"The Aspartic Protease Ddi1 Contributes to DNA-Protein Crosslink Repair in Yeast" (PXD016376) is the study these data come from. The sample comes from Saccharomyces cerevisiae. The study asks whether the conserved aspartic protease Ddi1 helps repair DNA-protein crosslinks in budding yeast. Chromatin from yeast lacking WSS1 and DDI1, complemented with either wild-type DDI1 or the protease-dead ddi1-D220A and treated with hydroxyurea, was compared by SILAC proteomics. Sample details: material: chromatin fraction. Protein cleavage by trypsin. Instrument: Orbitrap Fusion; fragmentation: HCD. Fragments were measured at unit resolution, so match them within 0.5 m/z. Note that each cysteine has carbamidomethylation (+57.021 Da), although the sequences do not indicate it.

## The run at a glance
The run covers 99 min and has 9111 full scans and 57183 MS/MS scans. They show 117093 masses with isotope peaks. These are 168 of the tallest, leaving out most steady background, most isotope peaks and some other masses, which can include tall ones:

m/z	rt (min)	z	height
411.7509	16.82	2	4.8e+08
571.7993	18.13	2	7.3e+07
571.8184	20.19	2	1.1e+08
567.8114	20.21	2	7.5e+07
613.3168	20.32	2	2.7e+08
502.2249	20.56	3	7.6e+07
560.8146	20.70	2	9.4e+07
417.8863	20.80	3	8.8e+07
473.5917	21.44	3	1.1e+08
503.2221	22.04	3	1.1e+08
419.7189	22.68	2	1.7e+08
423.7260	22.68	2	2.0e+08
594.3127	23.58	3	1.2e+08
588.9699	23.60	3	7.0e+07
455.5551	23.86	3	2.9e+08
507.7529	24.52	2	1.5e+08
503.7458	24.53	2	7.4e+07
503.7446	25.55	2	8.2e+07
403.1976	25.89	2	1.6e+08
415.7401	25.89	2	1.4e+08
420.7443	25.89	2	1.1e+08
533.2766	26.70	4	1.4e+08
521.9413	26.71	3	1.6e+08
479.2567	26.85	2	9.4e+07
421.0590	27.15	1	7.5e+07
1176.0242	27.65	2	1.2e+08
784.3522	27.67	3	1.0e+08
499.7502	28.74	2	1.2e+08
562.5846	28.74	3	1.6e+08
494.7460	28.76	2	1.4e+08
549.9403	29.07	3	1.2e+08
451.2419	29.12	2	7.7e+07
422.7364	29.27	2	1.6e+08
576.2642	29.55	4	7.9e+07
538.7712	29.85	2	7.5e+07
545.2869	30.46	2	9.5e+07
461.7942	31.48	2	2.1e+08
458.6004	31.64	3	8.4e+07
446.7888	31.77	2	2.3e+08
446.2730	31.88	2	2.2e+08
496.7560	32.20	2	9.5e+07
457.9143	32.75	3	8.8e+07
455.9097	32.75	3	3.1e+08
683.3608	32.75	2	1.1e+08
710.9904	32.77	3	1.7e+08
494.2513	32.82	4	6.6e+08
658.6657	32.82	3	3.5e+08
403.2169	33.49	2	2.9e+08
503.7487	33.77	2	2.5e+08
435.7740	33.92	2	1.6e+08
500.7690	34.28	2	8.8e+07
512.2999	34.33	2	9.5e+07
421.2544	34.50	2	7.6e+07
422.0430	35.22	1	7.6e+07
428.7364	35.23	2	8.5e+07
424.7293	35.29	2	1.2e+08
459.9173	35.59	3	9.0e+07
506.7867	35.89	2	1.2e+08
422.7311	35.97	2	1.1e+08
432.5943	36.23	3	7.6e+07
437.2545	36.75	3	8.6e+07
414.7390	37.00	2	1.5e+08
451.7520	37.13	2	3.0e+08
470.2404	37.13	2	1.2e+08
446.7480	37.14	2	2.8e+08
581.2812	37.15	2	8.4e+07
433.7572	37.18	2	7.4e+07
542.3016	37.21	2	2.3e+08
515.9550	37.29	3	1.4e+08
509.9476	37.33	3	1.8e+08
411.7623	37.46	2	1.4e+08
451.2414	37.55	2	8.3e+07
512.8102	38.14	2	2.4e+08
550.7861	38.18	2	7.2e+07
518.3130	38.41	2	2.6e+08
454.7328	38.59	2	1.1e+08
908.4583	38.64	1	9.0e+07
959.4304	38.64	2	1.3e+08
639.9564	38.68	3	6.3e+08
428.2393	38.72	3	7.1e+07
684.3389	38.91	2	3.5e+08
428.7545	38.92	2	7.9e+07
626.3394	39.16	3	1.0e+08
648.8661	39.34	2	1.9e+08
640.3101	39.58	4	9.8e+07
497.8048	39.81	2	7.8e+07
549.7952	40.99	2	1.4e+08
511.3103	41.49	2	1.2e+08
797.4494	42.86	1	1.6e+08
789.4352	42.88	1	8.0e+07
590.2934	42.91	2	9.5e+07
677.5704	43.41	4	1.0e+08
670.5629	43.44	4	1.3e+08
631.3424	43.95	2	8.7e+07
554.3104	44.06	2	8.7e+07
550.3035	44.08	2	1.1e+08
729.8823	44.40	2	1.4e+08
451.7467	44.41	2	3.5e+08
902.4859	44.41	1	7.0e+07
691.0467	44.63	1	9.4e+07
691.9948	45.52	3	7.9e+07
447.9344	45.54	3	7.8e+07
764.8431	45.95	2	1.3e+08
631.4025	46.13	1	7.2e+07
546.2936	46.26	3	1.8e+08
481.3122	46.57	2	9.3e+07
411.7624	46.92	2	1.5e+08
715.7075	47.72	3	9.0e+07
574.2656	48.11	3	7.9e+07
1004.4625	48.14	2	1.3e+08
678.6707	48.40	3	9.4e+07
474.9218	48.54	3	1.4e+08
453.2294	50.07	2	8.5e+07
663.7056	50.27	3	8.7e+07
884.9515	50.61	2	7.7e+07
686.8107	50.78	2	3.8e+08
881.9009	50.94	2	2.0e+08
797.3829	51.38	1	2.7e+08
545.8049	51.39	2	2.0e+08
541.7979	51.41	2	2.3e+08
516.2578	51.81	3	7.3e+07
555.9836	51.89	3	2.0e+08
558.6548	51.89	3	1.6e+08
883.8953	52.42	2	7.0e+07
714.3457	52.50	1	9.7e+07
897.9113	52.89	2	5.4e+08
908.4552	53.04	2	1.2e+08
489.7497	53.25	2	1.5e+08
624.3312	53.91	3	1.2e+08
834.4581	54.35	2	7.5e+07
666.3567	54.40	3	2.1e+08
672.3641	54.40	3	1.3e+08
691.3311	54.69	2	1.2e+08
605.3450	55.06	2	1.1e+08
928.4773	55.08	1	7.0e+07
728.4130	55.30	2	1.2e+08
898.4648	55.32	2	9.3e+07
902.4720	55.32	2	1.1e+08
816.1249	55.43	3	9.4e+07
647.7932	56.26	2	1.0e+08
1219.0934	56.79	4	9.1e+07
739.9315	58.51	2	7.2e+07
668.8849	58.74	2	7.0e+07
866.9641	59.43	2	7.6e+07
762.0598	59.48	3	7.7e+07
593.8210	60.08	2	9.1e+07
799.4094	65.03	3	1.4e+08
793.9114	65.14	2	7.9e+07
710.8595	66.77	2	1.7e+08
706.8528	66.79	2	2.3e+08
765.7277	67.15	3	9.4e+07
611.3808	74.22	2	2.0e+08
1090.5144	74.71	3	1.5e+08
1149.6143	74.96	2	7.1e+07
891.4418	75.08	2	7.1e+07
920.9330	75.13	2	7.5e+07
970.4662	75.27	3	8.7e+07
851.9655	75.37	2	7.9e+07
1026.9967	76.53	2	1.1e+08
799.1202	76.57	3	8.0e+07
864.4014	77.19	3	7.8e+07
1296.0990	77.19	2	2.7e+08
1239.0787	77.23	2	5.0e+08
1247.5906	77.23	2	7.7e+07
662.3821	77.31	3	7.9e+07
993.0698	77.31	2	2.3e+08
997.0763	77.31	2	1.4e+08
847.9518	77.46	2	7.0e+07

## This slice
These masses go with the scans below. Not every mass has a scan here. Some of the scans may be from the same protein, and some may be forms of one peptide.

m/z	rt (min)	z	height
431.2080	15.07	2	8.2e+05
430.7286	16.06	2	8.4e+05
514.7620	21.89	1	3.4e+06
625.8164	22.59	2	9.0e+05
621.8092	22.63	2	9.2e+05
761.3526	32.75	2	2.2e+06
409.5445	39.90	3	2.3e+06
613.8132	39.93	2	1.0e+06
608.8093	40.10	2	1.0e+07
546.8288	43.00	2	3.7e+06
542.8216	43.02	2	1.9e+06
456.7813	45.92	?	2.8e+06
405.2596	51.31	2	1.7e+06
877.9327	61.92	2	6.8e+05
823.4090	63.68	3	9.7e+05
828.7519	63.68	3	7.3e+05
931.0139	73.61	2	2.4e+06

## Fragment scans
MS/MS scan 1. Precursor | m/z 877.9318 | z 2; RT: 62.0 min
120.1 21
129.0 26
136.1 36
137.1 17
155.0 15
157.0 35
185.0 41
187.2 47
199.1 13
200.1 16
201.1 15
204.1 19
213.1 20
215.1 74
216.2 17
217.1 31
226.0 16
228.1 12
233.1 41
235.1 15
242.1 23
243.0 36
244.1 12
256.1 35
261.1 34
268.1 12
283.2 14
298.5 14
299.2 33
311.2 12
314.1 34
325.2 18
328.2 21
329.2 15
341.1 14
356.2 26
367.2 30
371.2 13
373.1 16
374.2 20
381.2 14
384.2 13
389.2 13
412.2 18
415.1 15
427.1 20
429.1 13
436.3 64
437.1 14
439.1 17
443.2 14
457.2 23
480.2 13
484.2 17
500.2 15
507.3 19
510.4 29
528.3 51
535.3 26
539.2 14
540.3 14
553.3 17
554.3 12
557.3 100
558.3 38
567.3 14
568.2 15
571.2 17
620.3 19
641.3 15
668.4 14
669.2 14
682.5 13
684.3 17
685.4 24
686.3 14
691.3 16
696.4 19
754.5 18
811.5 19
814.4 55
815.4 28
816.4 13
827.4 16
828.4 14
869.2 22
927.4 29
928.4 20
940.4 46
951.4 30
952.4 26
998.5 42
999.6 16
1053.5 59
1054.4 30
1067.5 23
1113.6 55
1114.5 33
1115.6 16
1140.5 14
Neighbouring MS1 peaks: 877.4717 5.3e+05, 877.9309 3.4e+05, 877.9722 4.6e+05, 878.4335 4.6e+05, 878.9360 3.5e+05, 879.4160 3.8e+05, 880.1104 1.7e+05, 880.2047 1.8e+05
Leading candidate: EMLQSIIEDESIYGK
Est. probability: 99%
Protein: Eukaryotic translation initiation factor 3 subunit A (RPG1, P38249)
Assigned peaks:
ion	m/z
y1-H2O	129.0
Y immonium	136.1
y2	204.1
a2	233.1
b2-H2O	243.0
b2	261.1
b3-H2O	356.2
y3	367.2
b3	374.2
y4	480.2
b4-H2O	484.2
y5	567.3
b5-H2O	571.2
b6-H2O	684.3
b6-NH3	685.4
b6-NH3 iso1	686.3
y6	696.4
y7	811.5
precursor-H2O 2+	869.2
b8-NH3	927.4
b8-NH3 iso1	928.4
y8	940.4
y9	1053.5
y9 iso1	1054.4

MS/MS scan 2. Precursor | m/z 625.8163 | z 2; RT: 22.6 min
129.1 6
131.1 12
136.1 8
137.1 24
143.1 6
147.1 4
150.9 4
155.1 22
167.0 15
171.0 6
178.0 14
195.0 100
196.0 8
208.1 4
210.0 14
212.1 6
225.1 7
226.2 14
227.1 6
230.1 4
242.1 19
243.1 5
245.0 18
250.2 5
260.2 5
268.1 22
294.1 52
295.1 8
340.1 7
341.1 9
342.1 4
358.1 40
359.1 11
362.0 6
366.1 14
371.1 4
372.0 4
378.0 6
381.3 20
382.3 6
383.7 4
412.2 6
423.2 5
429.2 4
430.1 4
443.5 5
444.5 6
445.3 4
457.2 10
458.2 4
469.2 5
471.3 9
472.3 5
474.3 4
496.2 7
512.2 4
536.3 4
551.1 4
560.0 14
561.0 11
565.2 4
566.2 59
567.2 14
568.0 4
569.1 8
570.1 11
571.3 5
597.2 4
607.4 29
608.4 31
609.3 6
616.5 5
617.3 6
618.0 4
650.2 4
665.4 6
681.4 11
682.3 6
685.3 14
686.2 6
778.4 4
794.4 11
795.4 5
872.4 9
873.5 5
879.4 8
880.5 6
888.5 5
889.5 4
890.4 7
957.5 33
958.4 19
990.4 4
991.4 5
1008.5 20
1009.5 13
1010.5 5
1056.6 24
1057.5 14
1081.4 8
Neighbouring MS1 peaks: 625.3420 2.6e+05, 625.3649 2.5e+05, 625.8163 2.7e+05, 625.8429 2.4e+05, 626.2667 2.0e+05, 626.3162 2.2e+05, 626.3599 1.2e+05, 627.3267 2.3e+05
Leading candidate: GHVYIDPNEAK[+8.0142]
Est. probability: 98%
Protein: Eukaryotic translation initiation factor 3 subunit A (RPG1, P38249)
Assigned peaks:
ion	m/z
Y immonium	136.1
y1-H2O	137.1
y1	155.1
a2	167.0
b2	195.0
y2	226.2
b3	294.1
y6 2+	341.1
a4	429.2
b4	457.2
y4	469.2
y5	566.2
y5 iso1	567.2
y6	681.4
y6 iso1	682.3
b6	685.3
b6 iso1	686.2
y7	794.4
y7 iso1	795.4
b8-NH3	879.4
b8-NH3 iso1	880.5
y8	957.5
y8 iso1	958.4
b9-NH3	1008.5
b9-NH3 iso1	1009.5
y9	1056.6
y9 iso1	1057.5

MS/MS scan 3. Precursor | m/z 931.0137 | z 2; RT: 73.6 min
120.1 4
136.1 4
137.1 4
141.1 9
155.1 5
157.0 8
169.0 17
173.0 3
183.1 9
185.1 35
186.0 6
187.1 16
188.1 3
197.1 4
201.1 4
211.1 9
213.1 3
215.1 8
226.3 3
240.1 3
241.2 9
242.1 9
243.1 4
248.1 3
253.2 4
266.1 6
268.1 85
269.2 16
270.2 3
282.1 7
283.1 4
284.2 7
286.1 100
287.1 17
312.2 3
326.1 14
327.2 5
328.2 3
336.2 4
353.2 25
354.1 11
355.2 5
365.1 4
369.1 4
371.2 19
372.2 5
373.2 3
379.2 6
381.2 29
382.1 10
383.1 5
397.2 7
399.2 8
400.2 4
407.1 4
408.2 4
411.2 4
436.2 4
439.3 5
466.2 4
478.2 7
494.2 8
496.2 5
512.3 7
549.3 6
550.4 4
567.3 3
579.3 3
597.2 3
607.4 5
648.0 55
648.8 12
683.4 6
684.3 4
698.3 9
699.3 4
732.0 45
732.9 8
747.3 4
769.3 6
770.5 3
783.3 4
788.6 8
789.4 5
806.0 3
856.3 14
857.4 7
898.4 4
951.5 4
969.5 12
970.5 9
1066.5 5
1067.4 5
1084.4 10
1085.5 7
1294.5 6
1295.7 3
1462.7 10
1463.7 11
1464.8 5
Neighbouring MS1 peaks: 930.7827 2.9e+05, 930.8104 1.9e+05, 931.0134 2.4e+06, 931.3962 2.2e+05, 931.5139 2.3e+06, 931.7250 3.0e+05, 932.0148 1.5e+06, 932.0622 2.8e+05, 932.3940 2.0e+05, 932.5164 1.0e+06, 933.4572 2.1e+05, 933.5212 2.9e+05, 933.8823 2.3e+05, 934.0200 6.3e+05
Leading candidate: LATLPAPLDLSAWDIEK[+8.0142]
Est. probability: 99%
Protein: Eukaryotic translation initiation factor 3 subunit A (RPG1, P38249)
Assigned peaks:
ion	m/z
y1-H2O	137.1
y1	155.1
a2	157.0
b2	185.1
y2-H2O	266.1
b3-H2O	268.1
y2	284.2
b3	286.1
a4	371.2
y3-H2O	379.2
b4-H2O	381.2
b4-H2O iso1	382.1
y3	397.2
b4	399.2
b5-H2O	478.2
y4-H2O	494.2
b5	496.2
y4	512.3
b6-H2O	549.3
b6	567.3
y11 2+	648.0
y12 2+	683.4
y5	698.3
y5 iso1	699.3
y13 2+	732.0
y6	769.3
y6 iso1	770.5
y7	856.3
y7 iso1	857.4
y8-H2O	951.5
y8	969.5
y8 iso1	970.5
y9-H2O	1066.5
y9-NH3	1067.4
y9	1084.4
y9 iso1	1085.5
y11	1294.5
y11 iso1	1295.7
y13	1462.7
y13 iso1	1463.7
b14	1464.8

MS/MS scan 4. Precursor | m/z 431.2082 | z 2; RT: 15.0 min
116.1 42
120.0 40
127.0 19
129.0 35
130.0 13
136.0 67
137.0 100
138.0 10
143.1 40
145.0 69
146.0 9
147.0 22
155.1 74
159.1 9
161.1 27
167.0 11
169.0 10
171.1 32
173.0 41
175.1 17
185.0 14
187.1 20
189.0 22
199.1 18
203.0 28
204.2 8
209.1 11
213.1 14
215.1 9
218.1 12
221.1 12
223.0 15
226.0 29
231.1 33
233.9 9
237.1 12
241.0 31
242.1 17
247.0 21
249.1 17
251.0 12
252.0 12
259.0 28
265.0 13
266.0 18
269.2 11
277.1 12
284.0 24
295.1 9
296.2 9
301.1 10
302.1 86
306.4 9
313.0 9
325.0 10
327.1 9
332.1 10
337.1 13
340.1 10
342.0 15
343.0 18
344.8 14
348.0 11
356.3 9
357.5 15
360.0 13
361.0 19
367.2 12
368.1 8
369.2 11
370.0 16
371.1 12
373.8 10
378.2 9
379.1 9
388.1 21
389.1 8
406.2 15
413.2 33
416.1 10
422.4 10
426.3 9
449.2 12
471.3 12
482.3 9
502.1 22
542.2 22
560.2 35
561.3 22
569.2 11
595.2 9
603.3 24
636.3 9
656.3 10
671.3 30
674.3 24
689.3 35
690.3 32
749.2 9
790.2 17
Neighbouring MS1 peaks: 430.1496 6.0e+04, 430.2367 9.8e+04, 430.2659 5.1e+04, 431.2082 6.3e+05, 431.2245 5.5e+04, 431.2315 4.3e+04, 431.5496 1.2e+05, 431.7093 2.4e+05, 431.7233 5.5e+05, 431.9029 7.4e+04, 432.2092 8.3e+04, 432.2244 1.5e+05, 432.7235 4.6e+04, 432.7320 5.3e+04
Leading candidate: ATEEEFK[+8.0142]
Est. probability: 98%
Protein: Eukaryotic translation initiation factor 3 subunit A (RPG1, P38249)
Assigned peaks:
ion	m/z
F immonium	120.0
y1-H2O	137.0
a2	145.0
y1	155.1
b2	173.0
b3-H2O	284.0
b3 or y2	302.1
y3-H2O or b4-H2O	413.2
precursor-H2O 2+	422.4
y4-H2O or b5-H2O	542.2
y4	560.2
y5-H2O	671.3
y5	689.3

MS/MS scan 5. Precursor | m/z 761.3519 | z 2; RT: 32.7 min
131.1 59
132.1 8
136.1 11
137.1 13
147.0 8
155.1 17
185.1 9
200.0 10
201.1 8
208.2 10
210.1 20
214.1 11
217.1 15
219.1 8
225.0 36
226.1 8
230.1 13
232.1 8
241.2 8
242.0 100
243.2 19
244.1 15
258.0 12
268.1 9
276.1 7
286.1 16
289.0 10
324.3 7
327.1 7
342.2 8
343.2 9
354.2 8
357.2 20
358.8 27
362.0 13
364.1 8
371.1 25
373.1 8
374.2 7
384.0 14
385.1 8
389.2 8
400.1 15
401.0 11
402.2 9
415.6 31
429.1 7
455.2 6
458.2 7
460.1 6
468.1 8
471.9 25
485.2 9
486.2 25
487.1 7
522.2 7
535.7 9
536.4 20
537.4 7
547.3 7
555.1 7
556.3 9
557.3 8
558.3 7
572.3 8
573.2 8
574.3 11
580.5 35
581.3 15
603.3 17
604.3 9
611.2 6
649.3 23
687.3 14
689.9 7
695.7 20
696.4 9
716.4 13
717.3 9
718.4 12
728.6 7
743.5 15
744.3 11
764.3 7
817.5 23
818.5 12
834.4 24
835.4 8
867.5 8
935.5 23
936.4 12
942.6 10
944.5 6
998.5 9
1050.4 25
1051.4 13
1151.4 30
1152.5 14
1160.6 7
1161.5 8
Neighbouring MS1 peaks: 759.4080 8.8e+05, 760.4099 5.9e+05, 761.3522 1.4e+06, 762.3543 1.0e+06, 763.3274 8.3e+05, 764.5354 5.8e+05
Leading candidate: LQETDTANYEAMK[+8.0142]
Est. probability: 99%
Protein: Eukaryotic translation initiation factor 3 subunit A (RPG1, P38249)
Assigned peaks:
ion	m/z
Y immonium	136.1
y1-H2O	137.1
y1	155.1
a2	214.1
b2-NH3	225.0
b2	242.0
y2-H2O	268.1
y2	286.1
a3	343.2
b3-NH3	354.2
y3	357.2
b3	371.1
y6-H2O 2+	373.1
b4-NH3	455.2
y4	486.2
y4 iso1	487.1
y5	649.3
y7	834.4
y7 iso1	835.4
y8	935.5
y8 iso1	936.4
y9	1050.4
y9 iso1	1051.4
y10	1151.4
y10 iso1	1152.5

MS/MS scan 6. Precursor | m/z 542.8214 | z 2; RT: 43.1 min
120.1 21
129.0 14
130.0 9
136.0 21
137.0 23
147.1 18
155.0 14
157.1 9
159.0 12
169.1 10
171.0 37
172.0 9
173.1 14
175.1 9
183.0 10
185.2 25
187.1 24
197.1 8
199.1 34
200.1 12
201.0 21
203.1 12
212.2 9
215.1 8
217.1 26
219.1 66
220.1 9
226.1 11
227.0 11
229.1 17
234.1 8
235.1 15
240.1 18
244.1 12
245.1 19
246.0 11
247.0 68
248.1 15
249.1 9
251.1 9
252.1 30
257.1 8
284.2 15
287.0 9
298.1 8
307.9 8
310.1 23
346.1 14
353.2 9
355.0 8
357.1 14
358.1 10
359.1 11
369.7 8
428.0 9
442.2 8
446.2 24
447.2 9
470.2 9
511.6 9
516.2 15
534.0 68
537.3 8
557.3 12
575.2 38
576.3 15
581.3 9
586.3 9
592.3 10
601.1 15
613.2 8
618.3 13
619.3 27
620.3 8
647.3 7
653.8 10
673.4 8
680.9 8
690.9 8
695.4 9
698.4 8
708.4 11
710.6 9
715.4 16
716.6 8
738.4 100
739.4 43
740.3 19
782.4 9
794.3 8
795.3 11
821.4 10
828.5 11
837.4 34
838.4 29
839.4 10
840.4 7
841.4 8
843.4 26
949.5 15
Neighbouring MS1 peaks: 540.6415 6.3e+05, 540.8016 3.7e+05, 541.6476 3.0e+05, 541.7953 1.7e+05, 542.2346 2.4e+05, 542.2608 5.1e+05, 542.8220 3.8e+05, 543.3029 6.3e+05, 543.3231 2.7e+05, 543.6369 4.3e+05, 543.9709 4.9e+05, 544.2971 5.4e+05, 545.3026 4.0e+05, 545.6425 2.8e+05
Leading candidate: QQLENLLVK
Est. probability: 90%
Protein: Eukaryotic translation initiation factor 3 subunit A (RPG1, P38249)
Assigned peaks:
ion	m/z
y1	147.1
a2 or y2-NH3	229.1
b2-NH3	240.1
b2	257.1
b3-NH3	353.2
y3	359.1
precursor-H2O 2+	534.0
y5	586.3
b5	613.2
b6-H2O	708.4
y6	715.4
b7-H2O	821.4
y7	828.5

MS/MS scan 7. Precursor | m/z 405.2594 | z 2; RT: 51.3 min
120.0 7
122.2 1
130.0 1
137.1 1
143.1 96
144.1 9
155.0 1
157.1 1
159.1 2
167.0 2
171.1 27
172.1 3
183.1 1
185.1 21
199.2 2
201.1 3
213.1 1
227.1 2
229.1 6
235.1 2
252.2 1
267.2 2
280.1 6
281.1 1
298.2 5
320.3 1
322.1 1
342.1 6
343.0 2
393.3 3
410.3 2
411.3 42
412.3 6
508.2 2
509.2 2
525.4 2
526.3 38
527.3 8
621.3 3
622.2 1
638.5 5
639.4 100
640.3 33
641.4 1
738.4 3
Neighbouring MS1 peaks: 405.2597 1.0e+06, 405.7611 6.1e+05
Leading candidate: AVLDLLR[+10.0083]
Est. probability: 95%
Protein: Eukaryotic translation initiation factor 3 subunit A (RPG1, P38249) (or a close relative)
Assigned peaks:
ion	m/z
a2	143.1
y1-H2O	167.0
b2	171.1
y1	185.1
y2-H2O	280.1
y2	298.2
y3-H2O	393.3
y3	411.3
y3 iso1	412.3
y4-H2O	508.2
y4	526.3
y4 iso1	527.3
y5-H2O	621.3
y5-H2O iso1	622.2
y5	639.4
y5 iso1	640.3
y6	738.4

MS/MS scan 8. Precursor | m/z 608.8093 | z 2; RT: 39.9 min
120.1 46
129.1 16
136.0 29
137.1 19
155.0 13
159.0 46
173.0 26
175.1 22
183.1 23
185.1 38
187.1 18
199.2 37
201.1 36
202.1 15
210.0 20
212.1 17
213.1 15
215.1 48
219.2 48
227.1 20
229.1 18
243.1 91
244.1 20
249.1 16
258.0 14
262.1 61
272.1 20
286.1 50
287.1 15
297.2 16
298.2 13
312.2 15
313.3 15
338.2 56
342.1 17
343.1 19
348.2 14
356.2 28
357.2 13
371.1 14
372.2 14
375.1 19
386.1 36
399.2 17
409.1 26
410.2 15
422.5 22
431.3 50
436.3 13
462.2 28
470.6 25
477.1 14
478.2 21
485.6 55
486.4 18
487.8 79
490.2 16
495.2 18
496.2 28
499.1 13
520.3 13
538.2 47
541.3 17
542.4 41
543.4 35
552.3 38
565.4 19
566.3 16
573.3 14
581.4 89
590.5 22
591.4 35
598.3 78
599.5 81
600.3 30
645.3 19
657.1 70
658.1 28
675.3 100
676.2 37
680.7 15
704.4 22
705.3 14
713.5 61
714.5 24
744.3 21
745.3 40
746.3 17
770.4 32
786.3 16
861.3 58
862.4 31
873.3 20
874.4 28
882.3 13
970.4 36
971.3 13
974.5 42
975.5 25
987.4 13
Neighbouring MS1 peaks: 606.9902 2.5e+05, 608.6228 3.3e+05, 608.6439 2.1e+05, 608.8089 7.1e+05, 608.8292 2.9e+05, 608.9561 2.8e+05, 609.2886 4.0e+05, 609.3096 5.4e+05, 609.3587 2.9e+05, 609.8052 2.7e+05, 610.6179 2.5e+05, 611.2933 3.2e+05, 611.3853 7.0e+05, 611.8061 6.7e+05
Leading candidate: LELWHEAYR
Est. probability: 99%
Protein: Eukaryotic translation initiation factor 3 subunit A (RPG1, P38249)
Assigned peaks:
ion	m/z
Y immonium	136.0
W immonium	159.0
y1	175.1
a2	215.1
b2	243.1
b3	356.2
y3	409.1
y6 2+	431.3
y7 2+	487.8
y4-H2O	520.3
y4	538.2
y8 2+	552.3
y5	675.3
y5 iso1	676.2
y6	861.3
y6 iso1	862.4
y7	974.5
y7 iso1	975.5

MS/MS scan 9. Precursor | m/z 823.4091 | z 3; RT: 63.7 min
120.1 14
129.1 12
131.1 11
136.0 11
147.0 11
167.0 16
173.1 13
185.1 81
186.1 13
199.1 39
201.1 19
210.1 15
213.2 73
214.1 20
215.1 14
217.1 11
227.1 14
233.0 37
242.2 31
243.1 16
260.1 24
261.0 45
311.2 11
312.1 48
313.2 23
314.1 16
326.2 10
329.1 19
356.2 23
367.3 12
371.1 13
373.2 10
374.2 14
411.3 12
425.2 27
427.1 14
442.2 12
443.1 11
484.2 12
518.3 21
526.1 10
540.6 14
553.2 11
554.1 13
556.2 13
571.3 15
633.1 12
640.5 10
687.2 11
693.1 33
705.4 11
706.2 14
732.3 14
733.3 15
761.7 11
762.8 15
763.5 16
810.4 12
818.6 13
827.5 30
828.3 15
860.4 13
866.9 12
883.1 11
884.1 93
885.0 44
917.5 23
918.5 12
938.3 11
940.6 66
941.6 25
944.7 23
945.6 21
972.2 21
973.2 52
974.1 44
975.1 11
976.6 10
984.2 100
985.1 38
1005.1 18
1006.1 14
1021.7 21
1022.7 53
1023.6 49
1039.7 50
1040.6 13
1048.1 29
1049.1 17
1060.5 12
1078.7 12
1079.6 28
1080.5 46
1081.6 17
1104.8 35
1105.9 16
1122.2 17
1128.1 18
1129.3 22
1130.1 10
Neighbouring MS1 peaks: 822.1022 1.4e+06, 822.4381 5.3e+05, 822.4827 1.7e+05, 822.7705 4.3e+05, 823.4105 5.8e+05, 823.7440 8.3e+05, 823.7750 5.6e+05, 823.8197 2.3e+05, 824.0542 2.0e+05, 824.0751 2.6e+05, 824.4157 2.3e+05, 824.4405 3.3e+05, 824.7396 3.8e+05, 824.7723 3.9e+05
Relative to scan 1, this peptide measures about 713.36 Da heavier. The peaks in common include scan 1's b2 and b3. Shifted by that mass: that scan's y2 to 917.5 (y8 here), y3 to 1080.5 (y9 here).
Leading candidate: EMLQSIIEDESIYGKVDEELK
Est. probability: 99%
Protein: Eukaryotic translation initiation factor 3 subunit A (RPG1, P38249)
Assigned peaks:
ion	m/z
y1-H2O	129.1
Y immonium	136.0
y1	147.0
a2	233.0
y2-H2O	242.2
y2	260.1
b2	261.0
b3-H2O	356.2
b3	374.2
y4	518.3
b5-H2O	571.3
y12 2+	705.4
y6	732.3
y14 2+	827.5
y7	860.4
y15 2+	884.1
y8	917.5
y16 2+	940.6
y17 2+	984.2
y18 2+	1048.1
y9	1080.5
y9 iso1	1081.6
y19 2+ or b19 2+	1104.8

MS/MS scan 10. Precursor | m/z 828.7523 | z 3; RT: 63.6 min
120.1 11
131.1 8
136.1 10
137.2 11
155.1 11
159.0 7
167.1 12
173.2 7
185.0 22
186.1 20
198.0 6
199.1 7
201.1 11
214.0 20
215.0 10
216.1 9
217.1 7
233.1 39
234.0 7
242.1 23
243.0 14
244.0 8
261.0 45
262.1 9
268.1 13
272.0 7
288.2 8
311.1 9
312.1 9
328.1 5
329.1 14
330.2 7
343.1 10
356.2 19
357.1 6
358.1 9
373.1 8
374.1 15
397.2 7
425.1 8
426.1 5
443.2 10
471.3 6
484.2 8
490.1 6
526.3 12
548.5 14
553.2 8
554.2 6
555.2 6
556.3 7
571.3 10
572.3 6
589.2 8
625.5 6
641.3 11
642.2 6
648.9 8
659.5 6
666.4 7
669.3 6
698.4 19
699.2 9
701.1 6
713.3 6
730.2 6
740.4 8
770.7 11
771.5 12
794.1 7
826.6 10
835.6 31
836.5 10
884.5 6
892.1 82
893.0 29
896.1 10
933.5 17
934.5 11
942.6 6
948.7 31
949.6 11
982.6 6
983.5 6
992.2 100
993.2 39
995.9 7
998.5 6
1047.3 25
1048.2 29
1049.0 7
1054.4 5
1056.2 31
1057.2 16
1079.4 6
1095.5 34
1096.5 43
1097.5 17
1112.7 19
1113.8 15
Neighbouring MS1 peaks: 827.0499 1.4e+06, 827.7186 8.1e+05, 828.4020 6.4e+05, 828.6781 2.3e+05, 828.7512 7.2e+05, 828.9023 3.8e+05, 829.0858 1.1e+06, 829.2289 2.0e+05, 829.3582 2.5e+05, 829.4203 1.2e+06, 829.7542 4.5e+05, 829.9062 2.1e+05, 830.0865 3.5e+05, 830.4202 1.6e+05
Compared with scan 9, this peptide measures about 16.03 Da heavier. Recurring here: that scan's b2 and b3. Moved by the same mass, divided by the ion's charge: that scan's y8 to 933.5, y9 to 1096.5, y12 2+ to 713.3, y14 2+ to 835.6, y15 2+ to 892.1.
Leading candidate: EMLQSIIEDESIYGK[+8.0142]VDEELK[+8.0142]
Est. probability: 99%
Protein: Eukaryotic translation initiation factor 3 subunit A (RPG1, P38249)
Assigned peaks:
ion	m/z
Y immonium	136.1
y1	155.1
a2	233.1
b2	261.0
y2	268.1
b3-H2O	356.2
b3-H2O iso1	357.1
b3	374.1
y3	397.2
b4-H2O	484.2
y4	526.3
b5	589.2
y5	641.3
y5 iso1	642.2
y11 2+	648.9
y12 2+	713.3
y6	740.4
y13 2+	770.7
y14 2+	835.6
y15 2+	892.1
y8	933.5
y8 iso1	934.5
y16 2+	948.7
y17 2+	992.2
y18 2+	1056.2
y9	1096.5
y9 iso1	1097.5
y19 2+	1112.7

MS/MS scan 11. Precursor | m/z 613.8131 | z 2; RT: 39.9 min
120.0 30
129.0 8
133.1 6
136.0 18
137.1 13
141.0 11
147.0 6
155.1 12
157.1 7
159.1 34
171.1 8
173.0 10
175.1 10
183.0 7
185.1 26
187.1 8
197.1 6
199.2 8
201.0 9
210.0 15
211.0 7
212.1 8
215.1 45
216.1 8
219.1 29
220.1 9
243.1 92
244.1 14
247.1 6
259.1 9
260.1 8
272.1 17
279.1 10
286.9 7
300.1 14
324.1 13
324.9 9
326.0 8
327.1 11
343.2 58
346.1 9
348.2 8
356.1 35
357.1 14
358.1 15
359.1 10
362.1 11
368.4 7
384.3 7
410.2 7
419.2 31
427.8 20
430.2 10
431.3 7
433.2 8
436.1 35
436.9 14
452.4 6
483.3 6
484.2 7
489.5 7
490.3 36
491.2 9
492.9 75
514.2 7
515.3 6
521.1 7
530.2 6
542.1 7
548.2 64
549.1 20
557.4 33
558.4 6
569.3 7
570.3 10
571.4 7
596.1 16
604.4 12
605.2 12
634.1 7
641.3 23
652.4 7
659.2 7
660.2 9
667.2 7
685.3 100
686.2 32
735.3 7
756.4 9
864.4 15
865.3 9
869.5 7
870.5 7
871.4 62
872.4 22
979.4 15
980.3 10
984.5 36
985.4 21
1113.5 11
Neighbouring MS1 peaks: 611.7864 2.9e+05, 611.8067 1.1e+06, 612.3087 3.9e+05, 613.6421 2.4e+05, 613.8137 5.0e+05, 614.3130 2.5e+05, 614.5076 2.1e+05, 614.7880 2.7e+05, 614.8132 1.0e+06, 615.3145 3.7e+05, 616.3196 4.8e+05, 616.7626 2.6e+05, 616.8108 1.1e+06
Relative to scan 8, this peptide measures about 10.01 Da heavier. The peaks in common include scan 8's b2 and b3. Shifted by that mass: scan 8's y1 to 185.1, y3 to 419.2, y4 to 548.2, y5 to 685.3, y6 to 871.4.
Leading candidate: LELWHEAYR[+10.0083]
Est. probability: 99%
Protein: Eukaryotic translation initiation factor 3 subunit A (RPG1, P38249)
Assigned peaks:
ion	m/z
Y immonium	136.0
W immonium	159.1
y1	185.1
a2	215.1
b2	243.1
y5 2+	343.2
y2	348.2
b3	356.1
y3	419.2
y6 2+	436.1
y7 2+	492.9
y4-H2O	530.2
y4	548.2
y4 iso1	549.1
y8 2+	557.4
y5	685.3
y5 iso1	686.2
y6	871.4
y6 iso1	872.4
y7	984.5
y7 iso1	985.4
y8	1113.5

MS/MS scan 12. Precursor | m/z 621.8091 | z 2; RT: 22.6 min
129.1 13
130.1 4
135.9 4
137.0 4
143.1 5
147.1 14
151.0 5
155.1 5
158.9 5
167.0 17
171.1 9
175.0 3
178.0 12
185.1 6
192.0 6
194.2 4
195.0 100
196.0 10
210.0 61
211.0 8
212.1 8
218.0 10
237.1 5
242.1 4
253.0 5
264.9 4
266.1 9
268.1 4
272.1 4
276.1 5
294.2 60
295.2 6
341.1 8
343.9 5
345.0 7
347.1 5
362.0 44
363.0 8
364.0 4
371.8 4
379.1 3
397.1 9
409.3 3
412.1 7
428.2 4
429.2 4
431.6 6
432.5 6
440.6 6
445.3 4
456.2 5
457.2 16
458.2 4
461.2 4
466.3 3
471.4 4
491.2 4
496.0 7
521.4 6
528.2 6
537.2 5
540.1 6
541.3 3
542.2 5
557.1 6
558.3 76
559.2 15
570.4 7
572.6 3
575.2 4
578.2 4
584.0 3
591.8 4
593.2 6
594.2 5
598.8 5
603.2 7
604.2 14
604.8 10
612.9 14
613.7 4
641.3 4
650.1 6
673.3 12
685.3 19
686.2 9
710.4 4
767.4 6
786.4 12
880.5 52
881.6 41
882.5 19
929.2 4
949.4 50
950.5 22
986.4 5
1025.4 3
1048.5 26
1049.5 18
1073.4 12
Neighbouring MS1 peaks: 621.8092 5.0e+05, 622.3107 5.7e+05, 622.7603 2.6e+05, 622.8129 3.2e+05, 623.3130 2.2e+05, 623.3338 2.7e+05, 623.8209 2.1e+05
Against scan 2, the neutral mass is about 8.01 Da lighter. The peaks in common include that scan's b2, b3, b4 and b6. Shifted by that mass: that scan's y1 to 147.1, y2 to 218.0, y4 to 461.2, y5 to 558.3, y6 to 673.3.
Leading candidate: GHVYIDPNEAK
Est. probability: 99%
Protein: Eukaryotic translation initiation factor 3 subunit A (RPG1, P38249)
Assigned peaks:
ion	m/z
y1-H2O	129.1
y1	147.1
a2	167.0
b2-NH3	178.0
b2	195.0
y2	218.0
a3	266.1
b3-H2O	276.1
b3	294.2
y3	347.1
a4	429.2
b4	457.2
b4 iso1	458.2
y4	461.2
y5	558.3
y5 iso1	559.2
b5	570.4
precursor-H2O 2+	612.9
y6	673.3
b6	685.3
b6 iso1	686.2
y7	786.4
y8	949.4
y8 iso1	950.5
b9	1025.4
y9	1048.5
y9 iso1	1049.5

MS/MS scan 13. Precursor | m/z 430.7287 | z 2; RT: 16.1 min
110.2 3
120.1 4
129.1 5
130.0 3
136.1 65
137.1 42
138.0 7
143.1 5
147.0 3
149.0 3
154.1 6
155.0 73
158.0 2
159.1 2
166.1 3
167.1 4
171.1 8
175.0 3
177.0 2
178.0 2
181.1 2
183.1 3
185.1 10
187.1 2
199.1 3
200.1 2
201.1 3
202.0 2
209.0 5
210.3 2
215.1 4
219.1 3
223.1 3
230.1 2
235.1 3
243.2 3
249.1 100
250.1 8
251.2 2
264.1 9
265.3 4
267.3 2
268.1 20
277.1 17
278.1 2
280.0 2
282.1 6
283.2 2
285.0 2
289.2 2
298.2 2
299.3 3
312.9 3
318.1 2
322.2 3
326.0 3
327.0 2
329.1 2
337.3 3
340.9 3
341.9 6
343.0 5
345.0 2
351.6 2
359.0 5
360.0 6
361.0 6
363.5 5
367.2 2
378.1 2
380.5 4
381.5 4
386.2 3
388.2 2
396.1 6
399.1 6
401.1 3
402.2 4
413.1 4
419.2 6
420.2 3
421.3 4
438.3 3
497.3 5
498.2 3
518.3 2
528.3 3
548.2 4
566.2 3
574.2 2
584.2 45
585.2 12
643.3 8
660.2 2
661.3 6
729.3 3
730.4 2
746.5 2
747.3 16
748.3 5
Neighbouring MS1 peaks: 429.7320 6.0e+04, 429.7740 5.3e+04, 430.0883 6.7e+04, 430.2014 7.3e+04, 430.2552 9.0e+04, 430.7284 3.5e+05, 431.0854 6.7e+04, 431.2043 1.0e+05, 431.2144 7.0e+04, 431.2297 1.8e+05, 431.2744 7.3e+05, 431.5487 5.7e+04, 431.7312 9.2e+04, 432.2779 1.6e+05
Leading candidate: LYSTNPR[+10.0083]
Est. probability: 99%
Protein: Eukaryotic translation initiation factor 3 subunit A (RPG1, P38249)
Assigned peaks:
ion	m/z
Y immonium	136.1
y1	185.1
a2	249.1
y2-H2O	264.1
b2	277.1
y2	282.1
y3	396.1
y4	497.3
y5	584.2
y5 iso1	585.2
y6-H2O	729.3
y6	747.3
y6 iso1	748.3

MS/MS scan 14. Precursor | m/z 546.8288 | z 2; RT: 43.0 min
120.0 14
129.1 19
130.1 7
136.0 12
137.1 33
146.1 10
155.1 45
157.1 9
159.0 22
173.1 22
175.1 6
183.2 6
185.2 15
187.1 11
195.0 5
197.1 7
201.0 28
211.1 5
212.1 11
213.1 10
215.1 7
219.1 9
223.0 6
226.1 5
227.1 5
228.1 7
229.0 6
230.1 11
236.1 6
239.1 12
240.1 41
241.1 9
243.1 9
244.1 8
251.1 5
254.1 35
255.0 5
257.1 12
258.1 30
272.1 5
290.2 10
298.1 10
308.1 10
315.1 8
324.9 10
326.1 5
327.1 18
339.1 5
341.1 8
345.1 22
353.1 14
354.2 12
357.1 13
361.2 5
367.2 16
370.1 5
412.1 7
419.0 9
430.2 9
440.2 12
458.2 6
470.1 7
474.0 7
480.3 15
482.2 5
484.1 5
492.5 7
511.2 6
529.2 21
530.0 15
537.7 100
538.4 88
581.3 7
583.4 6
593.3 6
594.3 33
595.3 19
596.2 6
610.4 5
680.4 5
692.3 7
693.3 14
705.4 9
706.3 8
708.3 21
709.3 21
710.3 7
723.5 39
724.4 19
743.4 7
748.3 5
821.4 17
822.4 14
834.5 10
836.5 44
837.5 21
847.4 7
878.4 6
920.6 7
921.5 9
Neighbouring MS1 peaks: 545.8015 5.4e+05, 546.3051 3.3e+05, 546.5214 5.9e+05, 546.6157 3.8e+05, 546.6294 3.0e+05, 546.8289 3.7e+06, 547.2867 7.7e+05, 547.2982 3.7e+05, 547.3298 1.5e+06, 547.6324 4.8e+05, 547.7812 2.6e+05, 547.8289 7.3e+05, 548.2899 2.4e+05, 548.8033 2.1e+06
Relative to scan 6, the neutral mass is about 8.01 Da heavier. The peaks in common include scan 6's b2. Shifted by that mass: that scan's y1 to 155.1, y3 to 367.2, y5 to 594.3, y6 to 723.5, y7 to 836.5.
Leading candidate: QQLENLLVK[+8.0142]
Est. probability: 99%
Protein: Eukaryotic translation initiation factor 3 subunit A (RPG1, P38249)
Assigned peaks:
ion	m/z
y1-H2O	137.1
y1	155.1
b2-H2O	239.1
b2-NH3	240.1
y2	254.1
b2	257.1
b3-NH3	353.1
y3	367.2
b3	370.1
y4	480.3
b4-NH3	482.2
precursor-H2O 2+	537.7
y5	594.3
y6-H2O	705.4
b6-H2O	708.3
b6-NH3	709.3
b6-NH3 iso1	710.3
y6	723.5
y6 iso1	724.4
b7-H2O	821.4
y7	836.5
y7 iso1	837.5
b8-H2O	920.6
b8-NH3	921.5

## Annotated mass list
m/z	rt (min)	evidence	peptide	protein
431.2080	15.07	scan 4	ATEEEFK[+8.0142]	RPG1
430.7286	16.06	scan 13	LYSTNPR[+10.0083]	RPG1
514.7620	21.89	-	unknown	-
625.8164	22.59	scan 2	GHVYIDPNEAK[+8.0142]	RPG1
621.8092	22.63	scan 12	GHVYIDPNEAK	RPG1
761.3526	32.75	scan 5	LQETDTANYEAMK[+8.0142]	RPG1
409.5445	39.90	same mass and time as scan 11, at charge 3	LELWHEAYR[+10.0083]	RPG1
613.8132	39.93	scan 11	LELWHEAYR[+10.0083]	RPG1
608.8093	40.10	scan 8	LELWHEAYR	RPG1
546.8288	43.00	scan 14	QQLENLLVK[+8.0142]	RPG1
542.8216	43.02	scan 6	QQLENLLVK	RPG1
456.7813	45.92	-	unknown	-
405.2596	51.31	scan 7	AVLDLLR[+10.0083]	RPG1 (or a close relative)
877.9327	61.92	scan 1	EMLQSIIEDESIYGK	RPG1
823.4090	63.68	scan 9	EMLQSIIEDESIYGKVDEELK	RPG1
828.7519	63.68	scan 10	EMLQSIIEDESIYGK[+8.0142]VDEELK[+8.0142]	RPG1
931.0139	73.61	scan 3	LATLPAPLDLSAWDIEK[+8.0142]	RPG1

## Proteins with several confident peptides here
- Scans 1, 2, 3, 4, 5, 6, 7, 8, 9, 10, 11, 12, 13 and 14: 10 peptides of Eukaryotic translation initiation factor 3 subunit A (RPG1, P38249). These scans cover residues 164-170, 250-258, 309-322, 365-385, 402-410, 451-467, 680-690 and 745-757 of its 964 residues. 1 of the peptides could also come from a close relative.